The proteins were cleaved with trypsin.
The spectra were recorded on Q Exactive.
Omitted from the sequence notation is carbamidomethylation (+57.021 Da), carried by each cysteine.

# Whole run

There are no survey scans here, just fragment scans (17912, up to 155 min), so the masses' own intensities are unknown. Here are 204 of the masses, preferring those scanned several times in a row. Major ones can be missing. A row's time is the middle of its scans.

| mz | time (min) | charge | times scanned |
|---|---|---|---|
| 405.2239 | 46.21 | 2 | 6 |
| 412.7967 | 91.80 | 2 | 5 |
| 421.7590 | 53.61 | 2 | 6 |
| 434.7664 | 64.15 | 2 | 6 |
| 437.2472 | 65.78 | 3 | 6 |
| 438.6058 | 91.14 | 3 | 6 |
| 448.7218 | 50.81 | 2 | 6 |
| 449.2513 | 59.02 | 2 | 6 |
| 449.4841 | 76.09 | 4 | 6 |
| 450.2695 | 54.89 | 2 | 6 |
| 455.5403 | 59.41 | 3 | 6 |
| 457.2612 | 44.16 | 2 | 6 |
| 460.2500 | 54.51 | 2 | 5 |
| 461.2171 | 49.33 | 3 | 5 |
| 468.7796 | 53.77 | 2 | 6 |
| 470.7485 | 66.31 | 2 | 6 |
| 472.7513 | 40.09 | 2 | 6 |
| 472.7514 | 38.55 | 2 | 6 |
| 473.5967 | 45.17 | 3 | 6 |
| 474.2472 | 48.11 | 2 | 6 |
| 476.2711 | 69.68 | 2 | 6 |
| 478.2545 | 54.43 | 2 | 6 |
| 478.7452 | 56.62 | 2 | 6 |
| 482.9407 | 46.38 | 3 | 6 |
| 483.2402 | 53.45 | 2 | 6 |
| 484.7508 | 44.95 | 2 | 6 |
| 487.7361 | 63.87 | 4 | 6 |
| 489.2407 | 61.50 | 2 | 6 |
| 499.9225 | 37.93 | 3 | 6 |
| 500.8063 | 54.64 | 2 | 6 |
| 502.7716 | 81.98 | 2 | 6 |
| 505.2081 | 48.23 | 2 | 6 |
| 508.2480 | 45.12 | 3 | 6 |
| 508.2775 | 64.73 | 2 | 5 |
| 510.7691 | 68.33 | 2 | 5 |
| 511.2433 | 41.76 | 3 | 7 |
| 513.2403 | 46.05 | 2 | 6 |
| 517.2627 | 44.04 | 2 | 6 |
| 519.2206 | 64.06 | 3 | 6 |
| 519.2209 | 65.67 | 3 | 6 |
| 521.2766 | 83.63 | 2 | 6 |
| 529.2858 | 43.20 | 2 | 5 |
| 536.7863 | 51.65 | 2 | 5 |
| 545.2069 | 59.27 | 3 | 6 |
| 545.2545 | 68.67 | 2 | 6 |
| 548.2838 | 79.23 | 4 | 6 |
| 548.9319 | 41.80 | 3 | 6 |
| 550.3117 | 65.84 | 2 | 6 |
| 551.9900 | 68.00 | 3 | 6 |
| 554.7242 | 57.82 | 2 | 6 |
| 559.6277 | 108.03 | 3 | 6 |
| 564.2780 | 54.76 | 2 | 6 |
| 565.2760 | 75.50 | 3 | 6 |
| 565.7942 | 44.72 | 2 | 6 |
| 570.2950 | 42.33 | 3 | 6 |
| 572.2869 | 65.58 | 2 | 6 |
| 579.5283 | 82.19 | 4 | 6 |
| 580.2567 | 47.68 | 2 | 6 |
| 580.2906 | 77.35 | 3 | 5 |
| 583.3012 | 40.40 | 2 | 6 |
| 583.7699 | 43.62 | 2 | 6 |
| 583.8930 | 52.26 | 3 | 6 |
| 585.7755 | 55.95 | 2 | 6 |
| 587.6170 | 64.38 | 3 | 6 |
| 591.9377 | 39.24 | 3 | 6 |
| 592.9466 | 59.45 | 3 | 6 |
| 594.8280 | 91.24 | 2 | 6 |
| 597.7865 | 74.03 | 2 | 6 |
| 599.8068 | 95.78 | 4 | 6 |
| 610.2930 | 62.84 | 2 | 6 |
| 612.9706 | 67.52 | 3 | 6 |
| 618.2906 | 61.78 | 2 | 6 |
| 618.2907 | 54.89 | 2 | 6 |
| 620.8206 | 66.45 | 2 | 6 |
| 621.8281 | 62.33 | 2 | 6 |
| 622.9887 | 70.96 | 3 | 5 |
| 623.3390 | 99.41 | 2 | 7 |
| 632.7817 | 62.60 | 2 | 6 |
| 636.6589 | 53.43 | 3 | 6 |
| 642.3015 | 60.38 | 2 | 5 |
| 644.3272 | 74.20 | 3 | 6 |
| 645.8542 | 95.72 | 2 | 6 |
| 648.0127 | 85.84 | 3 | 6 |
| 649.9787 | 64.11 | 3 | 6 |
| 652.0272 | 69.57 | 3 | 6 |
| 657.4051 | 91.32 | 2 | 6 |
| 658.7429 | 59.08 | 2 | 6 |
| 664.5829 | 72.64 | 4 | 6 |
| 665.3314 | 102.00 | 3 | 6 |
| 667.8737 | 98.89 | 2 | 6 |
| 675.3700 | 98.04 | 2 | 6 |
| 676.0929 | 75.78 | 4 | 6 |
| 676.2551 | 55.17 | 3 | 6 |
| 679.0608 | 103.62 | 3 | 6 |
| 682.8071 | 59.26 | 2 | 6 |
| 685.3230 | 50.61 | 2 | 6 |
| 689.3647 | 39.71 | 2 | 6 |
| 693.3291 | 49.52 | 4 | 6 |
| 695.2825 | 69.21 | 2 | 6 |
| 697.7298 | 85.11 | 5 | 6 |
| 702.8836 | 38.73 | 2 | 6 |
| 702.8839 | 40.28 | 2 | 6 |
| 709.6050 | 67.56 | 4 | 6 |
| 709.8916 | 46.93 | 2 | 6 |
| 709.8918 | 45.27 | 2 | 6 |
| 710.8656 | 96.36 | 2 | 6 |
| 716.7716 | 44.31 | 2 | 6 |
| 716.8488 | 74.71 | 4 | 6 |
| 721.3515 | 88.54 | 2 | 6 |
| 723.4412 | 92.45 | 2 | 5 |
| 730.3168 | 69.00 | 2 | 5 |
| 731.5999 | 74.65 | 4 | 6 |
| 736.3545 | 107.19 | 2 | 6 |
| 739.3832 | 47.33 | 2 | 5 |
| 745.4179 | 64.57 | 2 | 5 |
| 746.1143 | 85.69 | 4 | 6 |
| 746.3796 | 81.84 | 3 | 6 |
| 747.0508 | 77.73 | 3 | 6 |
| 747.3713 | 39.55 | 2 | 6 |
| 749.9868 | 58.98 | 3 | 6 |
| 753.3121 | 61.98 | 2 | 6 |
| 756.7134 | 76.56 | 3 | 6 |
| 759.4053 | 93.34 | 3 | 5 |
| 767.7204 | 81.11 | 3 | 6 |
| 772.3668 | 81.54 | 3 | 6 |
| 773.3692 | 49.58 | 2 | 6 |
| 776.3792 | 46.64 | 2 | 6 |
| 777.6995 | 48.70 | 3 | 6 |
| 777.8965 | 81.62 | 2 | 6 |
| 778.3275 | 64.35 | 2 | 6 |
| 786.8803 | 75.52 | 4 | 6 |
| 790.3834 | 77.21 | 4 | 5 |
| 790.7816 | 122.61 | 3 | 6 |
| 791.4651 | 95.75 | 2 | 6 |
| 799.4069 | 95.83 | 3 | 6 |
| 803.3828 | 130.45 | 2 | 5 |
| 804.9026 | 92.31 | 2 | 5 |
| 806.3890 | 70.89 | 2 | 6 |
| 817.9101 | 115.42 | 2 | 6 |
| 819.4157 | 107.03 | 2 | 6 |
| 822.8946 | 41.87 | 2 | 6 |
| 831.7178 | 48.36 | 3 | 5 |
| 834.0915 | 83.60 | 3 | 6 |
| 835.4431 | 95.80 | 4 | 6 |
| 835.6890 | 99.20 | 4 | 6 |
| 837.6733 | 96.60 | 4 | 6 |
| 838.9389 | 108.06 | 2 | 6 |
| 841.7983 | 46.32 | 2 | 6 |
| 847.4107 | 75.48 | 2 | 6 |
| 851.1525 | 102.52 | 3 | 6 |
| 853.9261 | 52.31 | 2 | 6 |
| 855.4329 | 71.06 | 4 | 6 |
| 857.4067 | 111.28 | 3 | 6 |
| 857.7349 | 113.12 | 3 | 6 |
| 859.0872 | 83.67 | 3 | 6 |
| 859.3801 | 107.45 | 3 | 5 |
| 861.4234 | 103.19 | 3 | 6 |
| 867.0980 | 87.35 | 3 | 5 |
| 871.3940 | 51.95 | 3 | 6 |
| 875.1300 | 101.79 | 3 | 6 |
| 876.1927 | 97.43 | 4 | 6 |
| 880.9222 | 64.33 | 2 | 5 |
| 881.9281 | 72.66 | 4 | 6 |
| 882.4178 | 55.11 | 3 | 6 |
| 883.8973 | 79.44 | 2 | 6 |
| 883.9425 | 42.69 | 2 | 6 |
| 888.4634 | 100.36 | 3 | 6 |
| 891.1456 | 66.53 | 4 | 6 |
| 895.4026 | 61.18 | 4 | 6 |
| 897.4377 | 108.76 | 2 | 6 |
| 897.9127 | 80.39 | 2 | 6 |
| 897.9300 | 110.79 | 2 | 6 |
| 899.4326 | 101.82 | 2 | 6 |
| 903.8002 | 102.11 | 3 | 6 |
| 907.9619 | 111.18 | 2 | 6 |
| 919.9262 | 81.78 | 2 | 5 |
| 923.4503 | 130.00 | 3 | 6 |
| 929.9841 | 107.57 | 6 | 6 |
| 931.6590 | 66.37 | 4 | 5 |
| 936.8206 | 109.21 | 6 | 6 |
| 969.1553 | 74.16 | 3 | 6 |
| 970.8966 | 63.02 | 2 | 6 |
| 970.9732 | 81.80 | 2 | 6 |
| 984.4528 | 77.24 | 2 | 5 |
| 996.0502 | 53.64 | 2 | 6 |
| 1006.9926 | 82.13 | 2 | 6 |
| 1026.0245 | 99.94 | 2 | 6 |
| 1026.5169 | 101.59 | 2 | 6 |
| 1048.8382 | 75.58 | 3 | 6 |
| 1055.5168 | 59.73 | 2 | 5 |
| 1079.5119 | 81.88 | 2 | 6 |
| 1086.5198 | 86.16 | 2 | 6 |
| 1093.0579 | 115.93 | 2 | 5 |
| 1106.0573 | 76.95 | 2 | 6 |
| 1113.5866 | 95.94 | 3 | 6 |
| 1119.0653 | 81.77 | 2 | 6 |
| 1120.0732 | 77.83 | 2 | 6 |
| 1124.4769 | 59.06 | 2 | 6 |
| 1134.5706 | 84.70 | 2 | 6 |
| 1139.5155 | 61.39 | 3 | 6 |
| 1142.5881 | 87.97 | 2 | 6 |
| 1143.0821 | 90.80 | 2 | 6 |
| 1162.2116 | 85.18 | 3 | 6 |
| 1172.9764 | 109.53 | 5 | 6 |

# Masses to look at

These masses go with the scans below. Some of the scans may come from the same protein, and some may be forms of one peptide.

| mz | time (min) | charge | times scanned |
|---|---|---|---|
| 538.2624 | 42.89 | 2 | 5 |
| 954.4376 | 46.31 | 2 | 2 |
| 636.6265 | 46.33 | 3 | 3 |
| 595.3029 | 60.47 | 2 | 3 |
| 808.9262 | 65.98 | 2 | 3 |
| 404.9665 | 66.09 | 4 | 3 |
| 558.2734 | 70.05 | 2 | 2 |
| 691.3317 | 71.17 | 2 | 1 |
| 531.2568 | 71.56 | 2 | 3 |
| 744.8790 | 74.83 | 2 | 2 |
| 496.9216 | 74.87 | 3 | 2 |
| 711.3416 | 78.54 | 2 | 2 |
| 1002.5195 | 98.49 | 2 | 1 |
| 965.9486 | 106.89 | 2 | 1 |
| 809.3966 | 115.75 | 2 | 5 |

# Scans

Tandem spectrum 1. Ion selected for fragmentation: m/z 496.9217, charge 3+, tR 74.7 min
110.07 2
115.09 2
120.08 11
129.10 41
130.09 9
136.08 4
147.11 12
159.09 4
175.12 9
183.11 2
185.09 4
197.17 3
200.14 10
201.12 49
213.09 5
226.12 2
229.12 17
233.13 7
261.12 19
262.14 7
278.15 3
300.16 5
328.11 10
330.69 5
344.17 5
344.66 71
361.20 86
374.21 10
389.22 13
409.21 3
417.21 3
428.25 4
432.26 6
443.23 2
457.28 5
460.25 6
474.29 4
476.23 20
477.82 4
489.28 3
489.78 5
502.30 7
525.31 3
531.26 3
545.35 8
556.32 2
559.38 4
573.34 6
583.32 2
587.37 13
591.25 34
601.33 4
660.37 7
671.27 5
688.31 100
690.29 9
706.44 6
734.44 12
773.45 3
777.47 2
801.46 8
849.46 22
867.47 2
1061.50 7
Assignment: DLAKPYIPDDWR
Posterior probability: 0.99
From: Lysosomal acid phosphatase, putative (8028036, B7PCV9)
Peaks accounted for: 136.08 Imm-Y, 159.09 Imm-W, 175.12 y1, 185.09 internal PD-CO, 200.14 internal AK, 201.12 a2, 213.09 internal PD, 229.12 b2, 233.13 internal PY-CO, 261.12 internal PY, 300.16 b3, 328.11 internal PDD, 344.66 y5++, 361.20 y2, 374.21 internal PYI, 389.22 internal KPY, 428.25 b4, 460.25 internal AKPY, 476.23 y3, 502.30 internal KPYI, 525.31 b5, 531.26 y8++, 591.25 y4, 671.27 y5-NH3, 688.31 y5, 773.45 a7, 801.46 b7, 1061.50 y8

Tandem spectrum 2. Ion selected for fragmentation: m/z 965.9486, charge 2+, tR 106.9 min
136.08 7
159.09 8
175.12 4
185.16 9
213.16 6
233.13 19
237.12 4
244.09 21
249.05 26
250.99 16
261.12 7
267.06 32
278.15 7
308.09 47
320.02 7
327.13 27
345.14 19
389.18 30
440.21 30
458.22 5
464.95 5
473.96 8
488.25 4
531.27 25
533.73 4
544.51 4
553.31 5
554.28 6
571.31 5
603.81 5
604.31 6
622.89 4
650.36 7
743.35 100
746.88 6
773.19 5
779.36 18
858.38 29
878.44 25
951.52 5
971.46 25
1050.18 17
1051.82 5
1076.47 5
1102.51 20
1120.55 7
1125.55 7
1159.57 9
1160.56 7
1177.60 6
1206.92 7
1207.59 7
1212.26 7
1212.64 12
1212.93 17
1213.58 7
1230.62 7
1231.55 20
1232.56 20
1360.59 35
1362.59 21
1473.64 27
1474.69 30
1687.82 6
Assignment: DQTLLEEMLDPDCPVR
Posterior probability: 0.99
From: Senescence marker protein-30, putative (IscW_ISCW022359, B7QF78)
Peaks accounted for: 175.12 y1, 244.09 b2, 327.13 b3-H2O, 345.14 b3, 440.21 b4-H2O, 458.22 b4, 531.27 y4, 553.31 b5-H2O, 554.28 b5-NH3, 571.31 b5, 743.35 y6, 858.38 y7, 971.46 y8, 1102.51 y9, 1231.55 y10, 1232.56 y10 isotope, 1360.59 y11, 1687.82 y14

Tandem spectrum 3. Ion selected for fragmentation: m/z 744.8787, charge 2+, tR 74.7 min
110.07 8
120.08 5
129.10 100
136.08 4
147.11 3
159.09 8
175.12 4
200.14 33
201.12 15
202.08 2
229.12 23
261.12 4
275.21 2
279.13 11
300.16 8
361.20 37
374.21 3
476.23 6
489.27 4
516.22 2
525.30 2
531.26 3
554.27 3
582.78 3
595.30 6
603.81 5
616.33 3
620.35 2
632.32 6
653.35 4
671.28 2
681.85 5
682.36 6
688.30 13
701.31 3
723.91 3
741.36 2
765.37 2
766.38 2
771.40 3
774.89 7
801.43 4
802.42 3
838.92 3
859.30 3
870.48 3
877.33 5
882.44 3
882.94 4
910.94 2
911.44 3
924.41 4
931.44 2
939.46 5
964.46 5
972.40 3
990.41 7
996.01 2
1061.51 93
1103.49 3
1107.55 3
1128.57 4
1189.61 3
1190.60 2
The same neutral mass as scan 1, at another charge and at about the same time. Shared peaks include that scan's b3, b5, y1, y2, y3, y5, y8 and y8++.
Assignment: DLAKPYIPDDWR
Posterior probability: 0.99
From: Lysosomal acid phosphatase, putative (8028036, B7PCV9)
Peaks accounted for: 136.08 Imm-Y, 159.09 Imm-W, 175.12 y1, 200.14 internal AK, 201.12 a2, 229.12 b2, 261.12 internal PY, 300.16 b3, 361.20 y2, 374.21 internal PYI, 476.23 y3, 525.30 b5, 531.26 y8++, 595.30 y9++, 671.28 y5-NH3, 688.30 y5, 701.31 internal PYIPDD, 964.46 y7, 1061.51 y8, 1128.57 b10, 1189.61 y9

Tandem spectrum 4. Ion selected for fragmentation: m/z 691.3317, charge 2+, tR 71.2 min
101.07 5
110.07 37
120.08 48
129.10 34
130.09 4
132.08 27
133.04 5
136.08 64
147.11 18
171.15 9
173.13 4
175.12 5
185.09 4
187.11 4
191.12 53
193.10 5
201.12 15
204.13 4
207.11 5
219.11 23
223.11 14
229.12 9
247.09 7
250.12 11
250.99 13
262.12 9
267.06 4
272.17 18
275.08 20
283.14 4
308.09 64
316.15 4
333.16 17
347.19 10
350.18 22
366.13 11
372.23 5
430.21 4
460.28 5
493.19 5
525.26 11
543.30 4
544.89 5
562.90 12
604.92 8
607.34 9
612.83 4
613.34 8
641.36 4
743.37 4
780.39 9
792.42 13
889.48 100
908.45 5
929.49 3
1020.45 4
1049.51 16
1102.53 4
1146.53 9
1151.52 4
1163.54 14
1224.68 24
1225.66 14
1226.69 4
Assignment: AFNCPGQFLAEK
Posterior probability: 0.99
From: Carboxylic ester hydrolase (A0A4D5RPK1)
Peaks accounted for: 101.07 Imm-Q, 120.08 Imm-F, 129.10 y1-H2O, 130.09 y1-NH3, 133.04 Imm-C(cam), 147.11 y1, 191.12 a2, 219.11 b2, 283.14 internal PGQ, 333.16 b3, 347.19 y3, 460.28 y4, 493.19 b4, 525.26 y9++, 543.30 internal PGQFL, 607.34 y5, 792.42 y7, 889.48 y8, 1049.51 y9, 1146.53 y10-NH3, 1163.54 y10

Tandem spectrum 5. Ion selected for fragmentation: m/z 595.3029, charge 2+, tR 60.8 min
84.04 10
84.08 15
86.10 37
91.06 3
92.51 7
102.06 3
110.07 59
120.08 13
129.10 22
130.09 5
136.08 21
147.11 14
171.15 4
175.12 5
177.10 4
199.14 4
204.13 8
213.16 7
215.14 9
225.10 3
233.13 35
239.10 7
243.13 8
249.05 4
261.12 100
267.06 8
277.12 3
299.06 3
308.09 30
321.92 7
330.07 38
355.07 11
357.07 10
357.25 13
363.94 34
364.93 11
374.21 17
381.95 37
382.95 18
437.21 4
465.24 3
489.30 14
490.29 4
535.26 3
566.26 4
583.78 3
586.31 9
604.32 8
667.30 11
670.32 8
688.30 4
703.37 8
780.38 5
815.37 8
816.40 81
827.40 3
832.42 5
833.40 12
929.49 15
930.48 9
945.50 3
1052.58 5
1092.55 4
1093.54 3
Assignment: PYIPDDWRK
Posterior probability: 0.99
From: Lysosomal acid phosphatase, putative (8028036, B7PCV9)
Peaks accounted for: 84.08 Imm-K-NH3, 86.10 Imm-L/I, 129.10 y1-H2O, 130.09 y1-NH3, 136.08 Imm-Y, 147.11 y1, 233.13 a2, 261.12 b2, 374.21 b3, 465.24 y7++, 489.30 y3, 586.31 y4-H2O, 604.32 y4, 816.40 y6, 929.49 y7, 1092.55 y8

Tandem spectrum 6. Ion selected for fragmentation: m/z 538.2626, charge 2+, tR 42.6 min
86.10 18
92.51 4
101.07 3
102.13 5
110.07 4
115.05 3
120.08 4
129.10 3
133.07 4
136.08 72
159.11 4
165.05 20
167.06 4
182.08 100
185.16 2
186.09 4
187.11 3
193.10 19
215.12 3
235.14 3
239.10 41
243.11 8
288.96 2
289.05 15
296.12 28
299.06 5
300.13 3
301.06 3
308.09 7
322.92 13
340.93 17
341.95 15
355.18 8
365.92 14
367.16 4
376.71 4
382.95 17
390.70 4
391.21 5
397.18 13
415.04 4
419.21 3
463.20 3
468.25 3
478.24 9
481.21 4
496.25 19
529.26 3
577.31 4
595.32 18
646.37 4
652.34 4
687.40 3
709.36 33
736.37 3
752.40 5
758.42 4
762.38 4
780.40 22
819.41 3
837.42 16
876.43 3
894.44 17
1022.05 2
Assignment: THGTVVGGAGGY
Posterior probability: 0.75
Other contenders: TGHTVVGGAGGY, probability 0.15; THTGVVGGAGGY, probability 0.10
The peaks leave doubt about the order of one residue pair.
From: Glycine-rich secreted protein, putative (IscW_ISCW021554, B7Q6J3), if the peptide is right
Peaks accounted for, assuming the first: 110.07 Imm-H, 115.05 internal GG, 136.08 Imm-Y, 182.08 y1, 186.09 internal GGA, 239.10 y2, 243.11 internal GGAG, 296.12 y3, 355.18 b8++, 367.16 y4, 390.70 b9++, 397.18 b4, 419.21 b10++, 468.25 a5, 478.24 b5-H2O, 481.21 y6, 496.25 b5, 529.26 p-H2O++, 577.31 b6-H2O, 595.32 b6, 652.34 b7, 709.36 b8, 752.40 a9, 780.40 b9, 819.41 b10-H2O, 837.42 b10, 876.43 b11-H2O, 894.44 b11

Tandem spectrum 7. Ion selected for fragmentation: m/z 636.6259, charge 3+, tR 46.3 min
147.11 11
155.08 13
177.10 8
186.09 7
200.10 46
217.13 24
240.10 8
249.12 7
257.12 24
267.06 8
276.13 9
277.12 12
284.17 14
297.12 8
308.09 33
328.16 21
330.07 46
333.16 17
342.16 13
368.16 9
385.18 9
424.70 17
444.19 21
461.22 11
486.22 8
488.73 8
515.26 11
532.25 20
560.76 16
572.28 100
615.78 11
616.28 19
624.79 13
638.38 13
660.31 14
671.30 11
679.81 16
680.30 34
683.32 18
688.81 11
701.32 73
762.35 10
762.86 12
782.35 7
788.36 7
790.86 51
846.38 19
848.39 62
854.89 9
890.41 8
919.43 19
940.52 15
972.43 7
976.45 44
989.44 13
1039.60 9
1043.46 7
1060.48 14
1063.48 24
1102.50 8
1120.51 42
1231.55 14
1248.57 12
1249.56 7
Assignment: AGAQGFQQGSGAFQ(deam)GGSSHK
Posterior probability: 0.99
From: Glycine-rich secreted protein, putative (IscW_ISCW021554, B7Q6J3)
Peaks accounted for: 147.11 y1, 177.10 y3-H2O++, 186.09 internal QG, 200.10 b3, 249.12 y5-H2O++, 257.12 internal QQ, 276.13 internal FQ, 277.12 internal FQ(deam), 284.17 y2, 328.16 b4, 333.16 internal QGF, 342.16 y7-H2O++, 368.16 b5-NH3, 385.18 b5, 424.70 y8++, 461.22 internal QGFQ, 488.73 y10++, 515.26 y5, 532.25 b6, 560.76 y12++, 572.28 y6, 615.78 y13-H2O++, 616.28 y13-NH3++, 624.79 y13++, 660.31 b7, 679.81 y14-H2O++, 680.30 y14-NH3++, 683.32 y7-H2O, 688.81 y14++, 701.32 y7, 762.35 y15++, 782.35 y16-NH3++, 788.36 b8, 790.86 y16++, 846.38 y17-NH3++, 848.39 y8, 854.89 y17++, 890.41 y18++, 919.43 y9, 972.43 b11-NH3, 976.45 y10, 989.44 b11, 1043.46 b12-NH3, 1060.48 b12, 1063.48 y11, 1102.50 y12-H2O, 1120.51 y12, 1231.55 y13-NH3, 1248.57 y13

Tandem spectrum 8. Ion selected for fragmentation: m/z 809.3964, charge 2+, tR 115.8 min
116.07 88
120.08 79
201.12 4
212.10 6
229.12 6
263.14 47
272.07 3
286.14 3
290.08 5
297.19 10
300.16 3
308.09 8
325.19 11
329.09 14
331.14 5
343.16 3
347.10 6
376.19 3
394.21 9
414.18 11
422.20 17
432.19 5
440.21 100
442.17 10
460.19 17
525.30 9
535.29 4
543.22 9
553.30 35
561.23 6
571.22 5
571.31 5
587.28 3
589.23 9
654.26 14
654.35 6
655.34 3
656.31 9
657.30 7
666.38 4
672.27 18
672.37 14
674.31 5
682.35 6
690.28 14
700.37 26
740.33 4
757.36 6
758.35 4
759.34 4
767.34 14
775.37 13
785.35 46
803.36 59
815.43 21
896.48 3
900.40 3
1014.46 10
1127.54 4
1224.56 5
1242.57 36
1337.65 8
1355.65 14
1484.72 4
Assignment: ECGLETLPGGIDLFP
Posterior probability: 0.99
From: Lysosomal acid phosphatase, putative (8028036, B7PCV9)
Peaks accounted for: 116.07 y1, 120.08 Imm-F, 212.10 internal PGG, 263.14 y2, 272.07 b2-H2O, 286.14 internal GID, 290.08 b2, 300.16 internal GLE, 325.19 internal LPGG, 329.09 b3-H2O, 331.14 internal CGL, 343.16 internal GGID, 347.10 b3, 376.19 internal DLF, 432.19 a4, 440.21 internal PGGID, 442.17 b4-H2O, 460.19 b4, 553.30 internal PGGIDL, 561.23 a5, 571.22 b5-H2O, 589.23 b5, 672.27 b6-H2O, 690.28 b6, 700.37 y7-H2O, 775.37 a7, 785.35 b7-H2O, 803.36 b7, 815.43 y8, 1014.46 b10, 1127.54 b11, 1224.56 b12-H2O, 1242.57 b12, 1337.65 b13-H2O, 1355.65 b13, 1484.72 b14-H2O

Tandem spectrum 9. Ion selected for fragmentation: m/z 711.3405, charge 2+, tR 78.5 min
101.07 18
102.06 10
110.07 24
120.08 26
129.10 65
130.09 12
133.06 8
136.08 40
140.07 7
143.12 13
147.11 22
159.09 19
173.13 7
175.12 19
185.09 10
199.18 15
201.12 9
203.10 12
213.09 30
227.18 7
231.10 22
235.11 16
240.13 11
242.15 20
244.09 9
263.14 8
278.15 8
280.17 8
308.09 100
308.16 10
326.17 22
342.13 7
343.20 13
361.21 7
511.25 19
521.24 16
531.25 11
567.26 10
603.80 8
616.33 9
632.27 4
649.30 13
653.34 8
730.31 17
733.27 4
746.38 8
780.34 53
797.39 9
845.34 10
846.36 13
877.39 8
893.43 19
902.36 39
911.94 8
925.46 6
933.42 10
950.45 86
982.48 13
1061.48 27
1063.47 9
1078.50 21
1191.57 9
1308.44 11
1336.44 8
Assignment: ETLQGIMQNEMK
Posterior probability: 0.99
From: Secreted salivary gland peptide, putative (IscW_ISCW018438, B7PN69)
Peaks accounted for: 101.07 Imm-Q, 102.06 a1, 129.10 y1-H2O, 130.09 y1-NH3, 147.11 y1, 203.10 a2, 213.09 b2-H2O, 231.10 b2, 278.15 y2, 326.17 b3-H2O, 343.20 internal TLQ, 511.25 b5-H2O, 521.24 y4, 531.25 y9-NH3++, 632.27 y5-NH3, 649.30 y5, 780.34 y6, 893.43 y7, 933.42 y8-NH3, 950.45 y8, 1061.48 y9-NH3, 1078.50 y9, 1191.57 y10

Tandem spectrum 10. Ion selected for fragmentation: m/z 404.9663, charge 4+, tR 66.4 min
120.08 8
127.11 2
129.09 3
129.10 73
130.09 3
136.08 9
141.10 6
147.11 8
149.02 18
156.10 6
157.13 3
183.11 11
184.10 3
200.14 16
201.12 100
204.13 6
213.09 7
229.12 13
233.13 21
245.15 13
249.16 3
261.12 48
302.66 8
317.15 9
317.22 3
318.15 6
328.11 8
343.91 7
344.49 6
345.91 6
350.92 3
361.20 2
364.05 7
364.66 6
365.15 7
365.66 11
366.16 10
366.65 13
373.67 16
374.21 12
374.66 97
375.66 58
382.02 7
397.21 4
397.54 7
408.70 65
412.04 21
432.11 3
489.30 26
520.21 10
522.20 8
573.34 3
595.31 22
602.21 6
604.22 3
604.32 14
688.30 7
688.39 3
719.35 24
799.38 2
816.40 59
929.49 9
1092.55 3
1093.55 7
Compared with scan 1, this peptide measures about 128.09 Da heavier. The peaks in common include that scan's b2. Moved by the same mass, divided by the ion's charge: that scan's y2 to 489.30 (y3 here), y3 to 604.32 (y4 here), y4 to 719.35 (y5 here), y5 to 816.40 (y6 here), y5++ to 408.70 (y6++ here).
Assignment: DLAKPYIPDDWRK
Posterior probability: 0.99
From: Lysosomal acid phosphatase, putative (8028036, B7PCV9)
Peaks accounted for: 129.10 y1-H2O, 130.09 y1-NH3, 136.08 Imm-Y, 147.11 y1, 201.12 a2, 229.12 b2, 245.15 y3++, 302.66 y4++, 328.11 internal PDD, 374.21 internal PYI, 397.21 y9+++, 408.70 y6++, 489.30 y3, 595.31 y9++, 604.32 y4, 719.35 y5, 799.38 y6-NH3, 816.40 y6, 929.49 y7, 1092.55 y8

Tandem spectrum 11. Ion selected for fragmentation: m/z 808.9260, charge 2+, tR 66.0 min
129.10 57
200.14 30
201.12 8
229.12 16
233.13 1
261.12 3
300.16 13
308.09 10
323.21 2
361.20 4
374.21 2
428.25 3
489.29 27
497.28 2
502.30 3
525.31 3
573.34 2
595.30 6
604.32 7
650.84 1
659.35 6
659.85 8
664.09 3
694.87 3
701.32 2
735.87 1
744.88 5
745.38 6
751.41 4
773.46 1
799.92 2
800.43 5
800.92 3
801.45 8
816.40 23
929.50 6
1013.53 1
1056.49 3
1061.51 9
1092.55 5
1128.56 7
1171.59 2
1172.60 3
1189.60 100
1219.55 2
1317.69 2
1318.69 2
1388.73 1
The same neutral mass as scan 10, at another charge and at about the same time. Recurring here: that scan's b2, y3, y4, y6, y8 and y9++.
Assignment: DLAKPYIPDDWRK
Posterior probability: 0.99
From: Lysosomal acid phosphatase, putative (8028036, B7PCV9)
Peaks accounted for: 129.10 y1-H2O, 200.14 internal AK, 201.12 a2, 229.12 b2, 233.13 internal PY-CO, 261.12 internal PY, 300.16 b3, 374.21 internal PYI, 428.25 b4, 489.29 y3, 502.30 internal KPYI, 525.31 b5, 595.30 y9++, 604.32 y4, 650.84 y10-NH3++, 659.35 y10++, 659.85 y10++ isotope, 694.87 y11++, 701.32 internal PYIPDD, 735.87 b12++, 751.41 y12++, 773.46 a7, 799.92 p-H2O++, 801.45 b7, 816.40 y6, 1013.53 b9, 1092.55 y8, 1128.56 b10, 1171.59 y9-H2O, 1172.60 y9-H2O isotope, 1189.60 y9, 1317.69 y10, 1318.69 y10 isotope, 1388.73 y11

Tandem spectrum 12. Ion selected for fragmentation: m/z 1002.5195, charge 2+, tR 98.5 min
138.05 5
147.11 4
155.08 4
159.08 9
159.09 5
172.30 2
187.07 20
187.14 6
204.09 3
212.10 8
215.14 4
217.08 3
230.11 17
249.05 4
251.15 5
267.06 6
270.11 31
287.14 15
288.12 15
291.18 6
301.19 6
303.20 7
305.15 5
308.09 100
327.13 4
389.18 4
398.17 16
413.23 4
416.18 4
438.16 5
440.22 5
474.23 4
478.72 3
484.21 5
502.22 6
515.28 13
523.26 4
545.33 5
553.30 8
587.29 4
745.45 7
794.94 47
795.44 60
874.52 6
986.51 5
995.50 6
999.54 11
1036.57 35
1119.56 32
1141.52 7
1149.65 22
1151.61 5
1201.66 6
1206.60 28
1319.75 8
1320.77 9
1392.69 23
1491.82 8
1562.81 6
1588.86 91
Assignment: DATQPGDGLLYQVTELGVK
Posterior probability: 0.99
From: Senescence marker protein-30, putative (IscW_ISCW022359, B7QF78)
Peaks accounted for: 147.11 y1, 155.08 internal PG, 159.08 a2, 187.07 b2, 212.10 internal TQ-H2O, 230.11 internal TQ, 270.11 b3-H2O, 288.12 b3, 303.20 y3, 398.17 b4-H2O, 416.18 b4, 440.22 internal PGDGL, 545.33 y5, 553.30 internal PGDGLL, 745.45 y7, 794.94 y15++, 795.44 y15++ isotope, 1036.57 y9, 1149.65 y10, 1319.75 y12, 1491.82 y14, 1588.86 y15

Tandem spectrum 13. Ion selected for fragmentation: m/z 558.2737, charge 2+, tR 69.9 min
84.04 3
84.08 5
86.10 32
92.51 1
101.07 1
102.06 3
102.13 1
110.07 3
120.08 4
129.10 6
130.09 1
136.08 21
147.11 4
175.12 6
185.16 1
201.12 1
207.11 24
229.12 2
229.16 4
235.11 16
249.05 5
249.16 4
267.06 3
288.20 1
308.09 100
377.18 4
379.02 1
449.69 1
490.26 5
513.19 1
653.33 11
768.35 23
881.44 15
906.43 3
Assignment: AYIDYLSDR
Posterior probability: 0.98
From: Carboxylic ester hydrolase (A0A4D5RPK1)
Peaks accounted for: 86.10 Imm-L/I, 136.08 Imm-Y, 175.12 y1, 201.12 internal LS, 207.11 a2, 229.12 internal ID, 235.11 b2, 377.18 y3, 490.26 y4, 653.33 y5, 768.35 y6, 881.44 y7

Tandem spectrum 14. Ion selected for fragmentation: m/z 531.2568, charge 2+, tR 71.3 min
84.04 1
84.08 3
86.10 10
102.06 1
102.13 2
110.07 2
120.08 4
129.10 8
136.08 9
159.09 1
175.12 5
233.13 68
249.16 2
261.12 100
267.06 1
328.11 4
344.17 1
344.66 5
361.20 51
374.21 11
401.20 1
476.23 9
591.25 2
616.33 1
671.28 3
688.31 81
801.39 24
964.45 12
Compared with scan 5, the neutral mass is about 128.09 Da lighter. Shared peaks include that scan's b2 and b3. Moved by the same mass, divided by the ion's charge: that scan's y3 to 361.20 (y2 here), y4 to 476.23 (y3 here), y6 to 688.31 (y5 here), y7 to 801.39 (y6 here), y7++ to 401.20 (y6++ here).
Assignment: PYIPDDWR
Posterior probability: 0.99
From: Lysosomal acid phosphatase, putative (8028036, B7PCV9)
Peaks accounted for: 86.10 Imm-L/I, 136.08 Imm-Y, 159.09 Imm-W, 175.12 y1, 233.13 a2, 261.12 b2, 328.11 internal PDD, 344.17 y2-NH3, 344.66 y5++, 361.20 y2, 374.21 b3, 401.20 y6++, 476.23 y3, 591.25 y4, 671.28 y5-NH3, 688.31 y5, 801.39 y6, 964.45 y7

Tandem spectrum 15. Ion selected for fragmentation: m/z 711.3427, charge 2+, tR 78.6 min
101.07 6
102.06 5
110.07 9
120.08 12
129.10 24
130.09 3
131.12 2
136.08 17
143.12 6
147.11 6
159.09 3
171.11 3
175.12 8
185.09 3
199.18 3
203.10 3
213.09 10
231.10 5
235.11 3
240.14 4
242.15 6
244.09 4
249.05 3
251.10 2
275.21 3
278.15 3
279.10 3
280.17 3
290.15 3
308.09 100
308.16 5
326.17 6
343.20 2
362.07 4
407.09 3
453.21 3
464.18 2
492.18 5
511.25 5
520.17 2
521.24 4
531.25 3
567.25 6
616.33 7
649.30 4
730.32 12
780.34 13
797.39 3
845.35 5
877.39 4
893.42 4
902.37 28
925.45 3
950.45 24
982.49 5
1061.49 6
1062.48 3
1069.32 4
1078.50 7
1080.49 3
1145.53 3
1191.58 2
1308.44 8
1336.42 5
The same precursor as scan 9 and at about the same time. The peaks in common include that scan's y2, y4, y5, y6, y7, y8, y9 and y10.
Assignment: ETLQGIMQNEMK
Posterior probability: 0.99
From: Secreted salivary gland peptide, putative (IscW_ISCW018438, B7PN69)
Peaks accounted for: 101.07 Imm-Q, 102.06 a1, 129.10 y1-H2O, 130.09 y1-NH3, 147.11 y1, 203.10 a2, 213.09 b2-H2O, 231.10 b2, 278.15 y2, 326.17 b3-H2O, 343.20 internal TLQ, 511.25 b5-H2O, 521.24 y4, 531.25 y9-NH3++, 649.30 y5, 780.34 y6, 893.42 y7, 950.45 y8, 1061.49 y9-NH3, 1078.50 y9, 1191.58 y10

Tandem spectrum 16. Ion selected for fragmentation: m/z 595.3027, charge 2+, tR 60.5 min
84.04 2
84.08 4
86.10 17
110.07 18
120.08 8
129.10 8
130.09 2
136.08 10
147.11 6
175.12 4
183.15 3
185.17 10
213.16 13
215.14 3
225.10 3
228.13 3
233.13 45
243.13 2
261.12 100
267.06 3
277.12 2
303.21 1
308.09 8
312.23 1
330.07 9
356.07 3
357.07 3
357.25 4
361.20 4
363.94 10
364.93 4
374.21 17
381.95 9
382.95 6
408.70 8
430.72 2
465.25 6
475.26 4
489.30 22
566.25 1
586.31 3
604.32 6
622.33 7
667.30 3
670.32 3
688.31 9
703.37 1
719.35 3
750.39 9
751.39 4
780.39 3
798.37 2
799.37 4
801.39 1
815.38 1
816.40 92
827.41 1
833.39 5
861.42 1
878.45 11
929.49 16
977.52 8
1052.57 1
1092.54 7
The same precursor as scan 5 and at about the same time. The peaks in common include that scan's b3, y1, y3, y4, y6, y7, y7++ and y8.
Assignment: PYIPDDWRK
Posterior probability: 0.99
From: Lysosomal acid phosphatase, putative (8028036, B7PCV9)
Peaks accounted for: 84.08 Imm-K-NH3, 86.10 Imm-L/I, 129.10 y1-H2O, 130.09 y1-NH3, 136.08 Imm-Y, 147.11 y1, 233.13 a2, 261.12 b2, 303.21 y2, 374.21 b3, 408.70 y6++, 465.25 y7++, 489.30 y3, 586.31 y4-H2O, 604.32 y4, 719.35 y5, 799.37 y6-NH3, 816.40 y6, 929.49 y7, 1092.54 y8

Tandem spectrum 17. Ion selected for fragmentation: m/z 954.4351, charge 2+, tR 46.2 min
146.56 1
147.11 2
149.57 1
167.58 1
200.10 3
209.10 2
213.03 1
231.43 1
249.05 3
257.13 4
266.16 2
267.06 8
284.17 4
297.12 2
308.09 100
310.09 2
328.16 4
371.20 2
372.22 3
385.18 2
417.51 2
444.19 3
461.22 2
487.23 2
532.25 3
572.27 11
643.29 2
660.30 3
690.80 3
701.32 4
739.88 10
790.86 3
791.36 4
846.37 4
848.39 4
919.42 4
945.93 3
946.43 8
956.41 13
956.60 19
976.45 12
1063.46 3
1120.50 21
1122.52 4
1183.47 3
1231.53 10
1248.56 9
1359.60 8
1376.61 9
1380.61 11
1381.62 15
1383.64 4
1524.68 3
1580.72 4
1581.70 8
The same neutral mass as scan 7, at another charge and at about the same time. Shared peaks include scan 7's y7, y8, y9, y10, y11, y12, y13 and y16++.
Assignment: AGAQGFQQGSGAFQ(deam)GGSSHK
Posterior probability: 0.99
From: Glycine-rich secreted protein, putative (IscW_ISCW021554, B7Q6J3)
Peaks accounted for: 147.11 y1, 200.10 b3, 257.13 internal GAQ, 284.17 y2, 328.16 b4, 371.20 y3, 385.18 b5, 532.25 b6, 572.27 y6, 643.29 b7-NH3, 660.30 b7, 701.32 y7, 790.86 y16++, 791.36 y16++ isotope, 846.37 y17-NH3++, 848.39 y8, 919.42 y9, 945.93 p-NH3++, 976.45 y10, 1063.46 y11, 1120.50 y12, 1231.53 y13-NH3, 1248.56 y13, 1359.60 y14-NH3, 1376.61 y14, 1580.72 y16

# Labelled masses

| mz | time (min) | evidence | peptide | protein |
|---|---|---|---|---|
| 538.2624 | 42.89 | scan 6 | THGTVVGGAGGY (uncertain) | Glycine-rich secreted protein, putative (B7Q6J3), if the peptide is right |
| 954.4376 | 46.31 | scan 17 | AGAQGFQQGSGAFQ(deam)GGSSHK | Glycine-rich secreted protein, putative (B7Q6J3) |
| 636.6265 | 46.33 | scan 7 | AGAQGFQQGSGAFQ(deam)GGSSHK | Glycine-rich secreted protein, putative (B7Q6J3) |
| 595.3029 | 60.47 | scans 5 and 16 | PYIPDDWRK | Lysosomal acid phosphatase, putative (B7PCV9) |
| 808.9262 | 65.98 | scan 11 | DLAKPYIPDDWRK | Lysosomal acid phosphatase, putative (B7PCV9) |
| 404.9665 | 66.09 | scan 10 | DLAKPYIPDDWRK | Lysosomal acid phosphatase, putative (B7PCV9) |
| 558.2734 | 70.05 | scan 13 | AYIDYLSDR | Carboxylic ester hydrolase (A0A4D5RPK1) |
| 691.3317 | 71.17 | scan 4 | AFNCPGQFLAEK | Carboxylic ester hydrolase (A0A4D5RPK1) |
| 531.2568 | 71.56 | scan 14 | PYIPDDWR | Lysosomal acid phosphatase, putative (B7PCV9) |
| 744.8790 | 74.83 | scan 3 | DLAKPYIPDDWR | Lysosomal acid phosphatase, putative (B7PCV9) |
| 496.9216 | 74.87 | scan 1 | DLAKPYIPDDWR | Lysosomal acid phosphatase, putative (B7PCV9) |
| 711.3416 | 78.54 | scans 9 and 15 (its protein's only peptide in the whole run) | ETLQGIMQNEMK | Secreted salivary gland peptide, putative (B7PN69) (rests on one peptide) |
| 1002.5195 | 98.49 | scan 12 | DATQPGDGLLYQVTELGVK | Senescence marker protein-30, putative (B7QF78) |
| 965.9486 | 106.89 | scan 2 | DQTLLEEMLDPDCPVR | Senescence marker protein-30, putative (B7QF78) |
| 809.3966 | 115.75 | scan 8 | ECGLETLPGGIDLFP | Lysosomal acid phosphatase, putative (B7PCV9) |

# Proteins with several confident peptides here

- Scans 1, 3, 5, 8, 10, 11, 14 and 16: 5 peptides of Lysosomal acid phosphatase, putative (8028036, B7PCV9). These scans cover residues 346-373 of its 373 residues.
- Scans 2 and 12: 2 peptides of Senescence marker protein-30, putative (IscW_ISCW022359, B7QF78). These scans cover residues 305-320 and 493-511 of its 520 residues.
- Scans 4 and 13: 2 peptides of Carboxylic ester hydrolase (A0A4D5RPK1). These scans cover residues 405-425 of its 541 residues.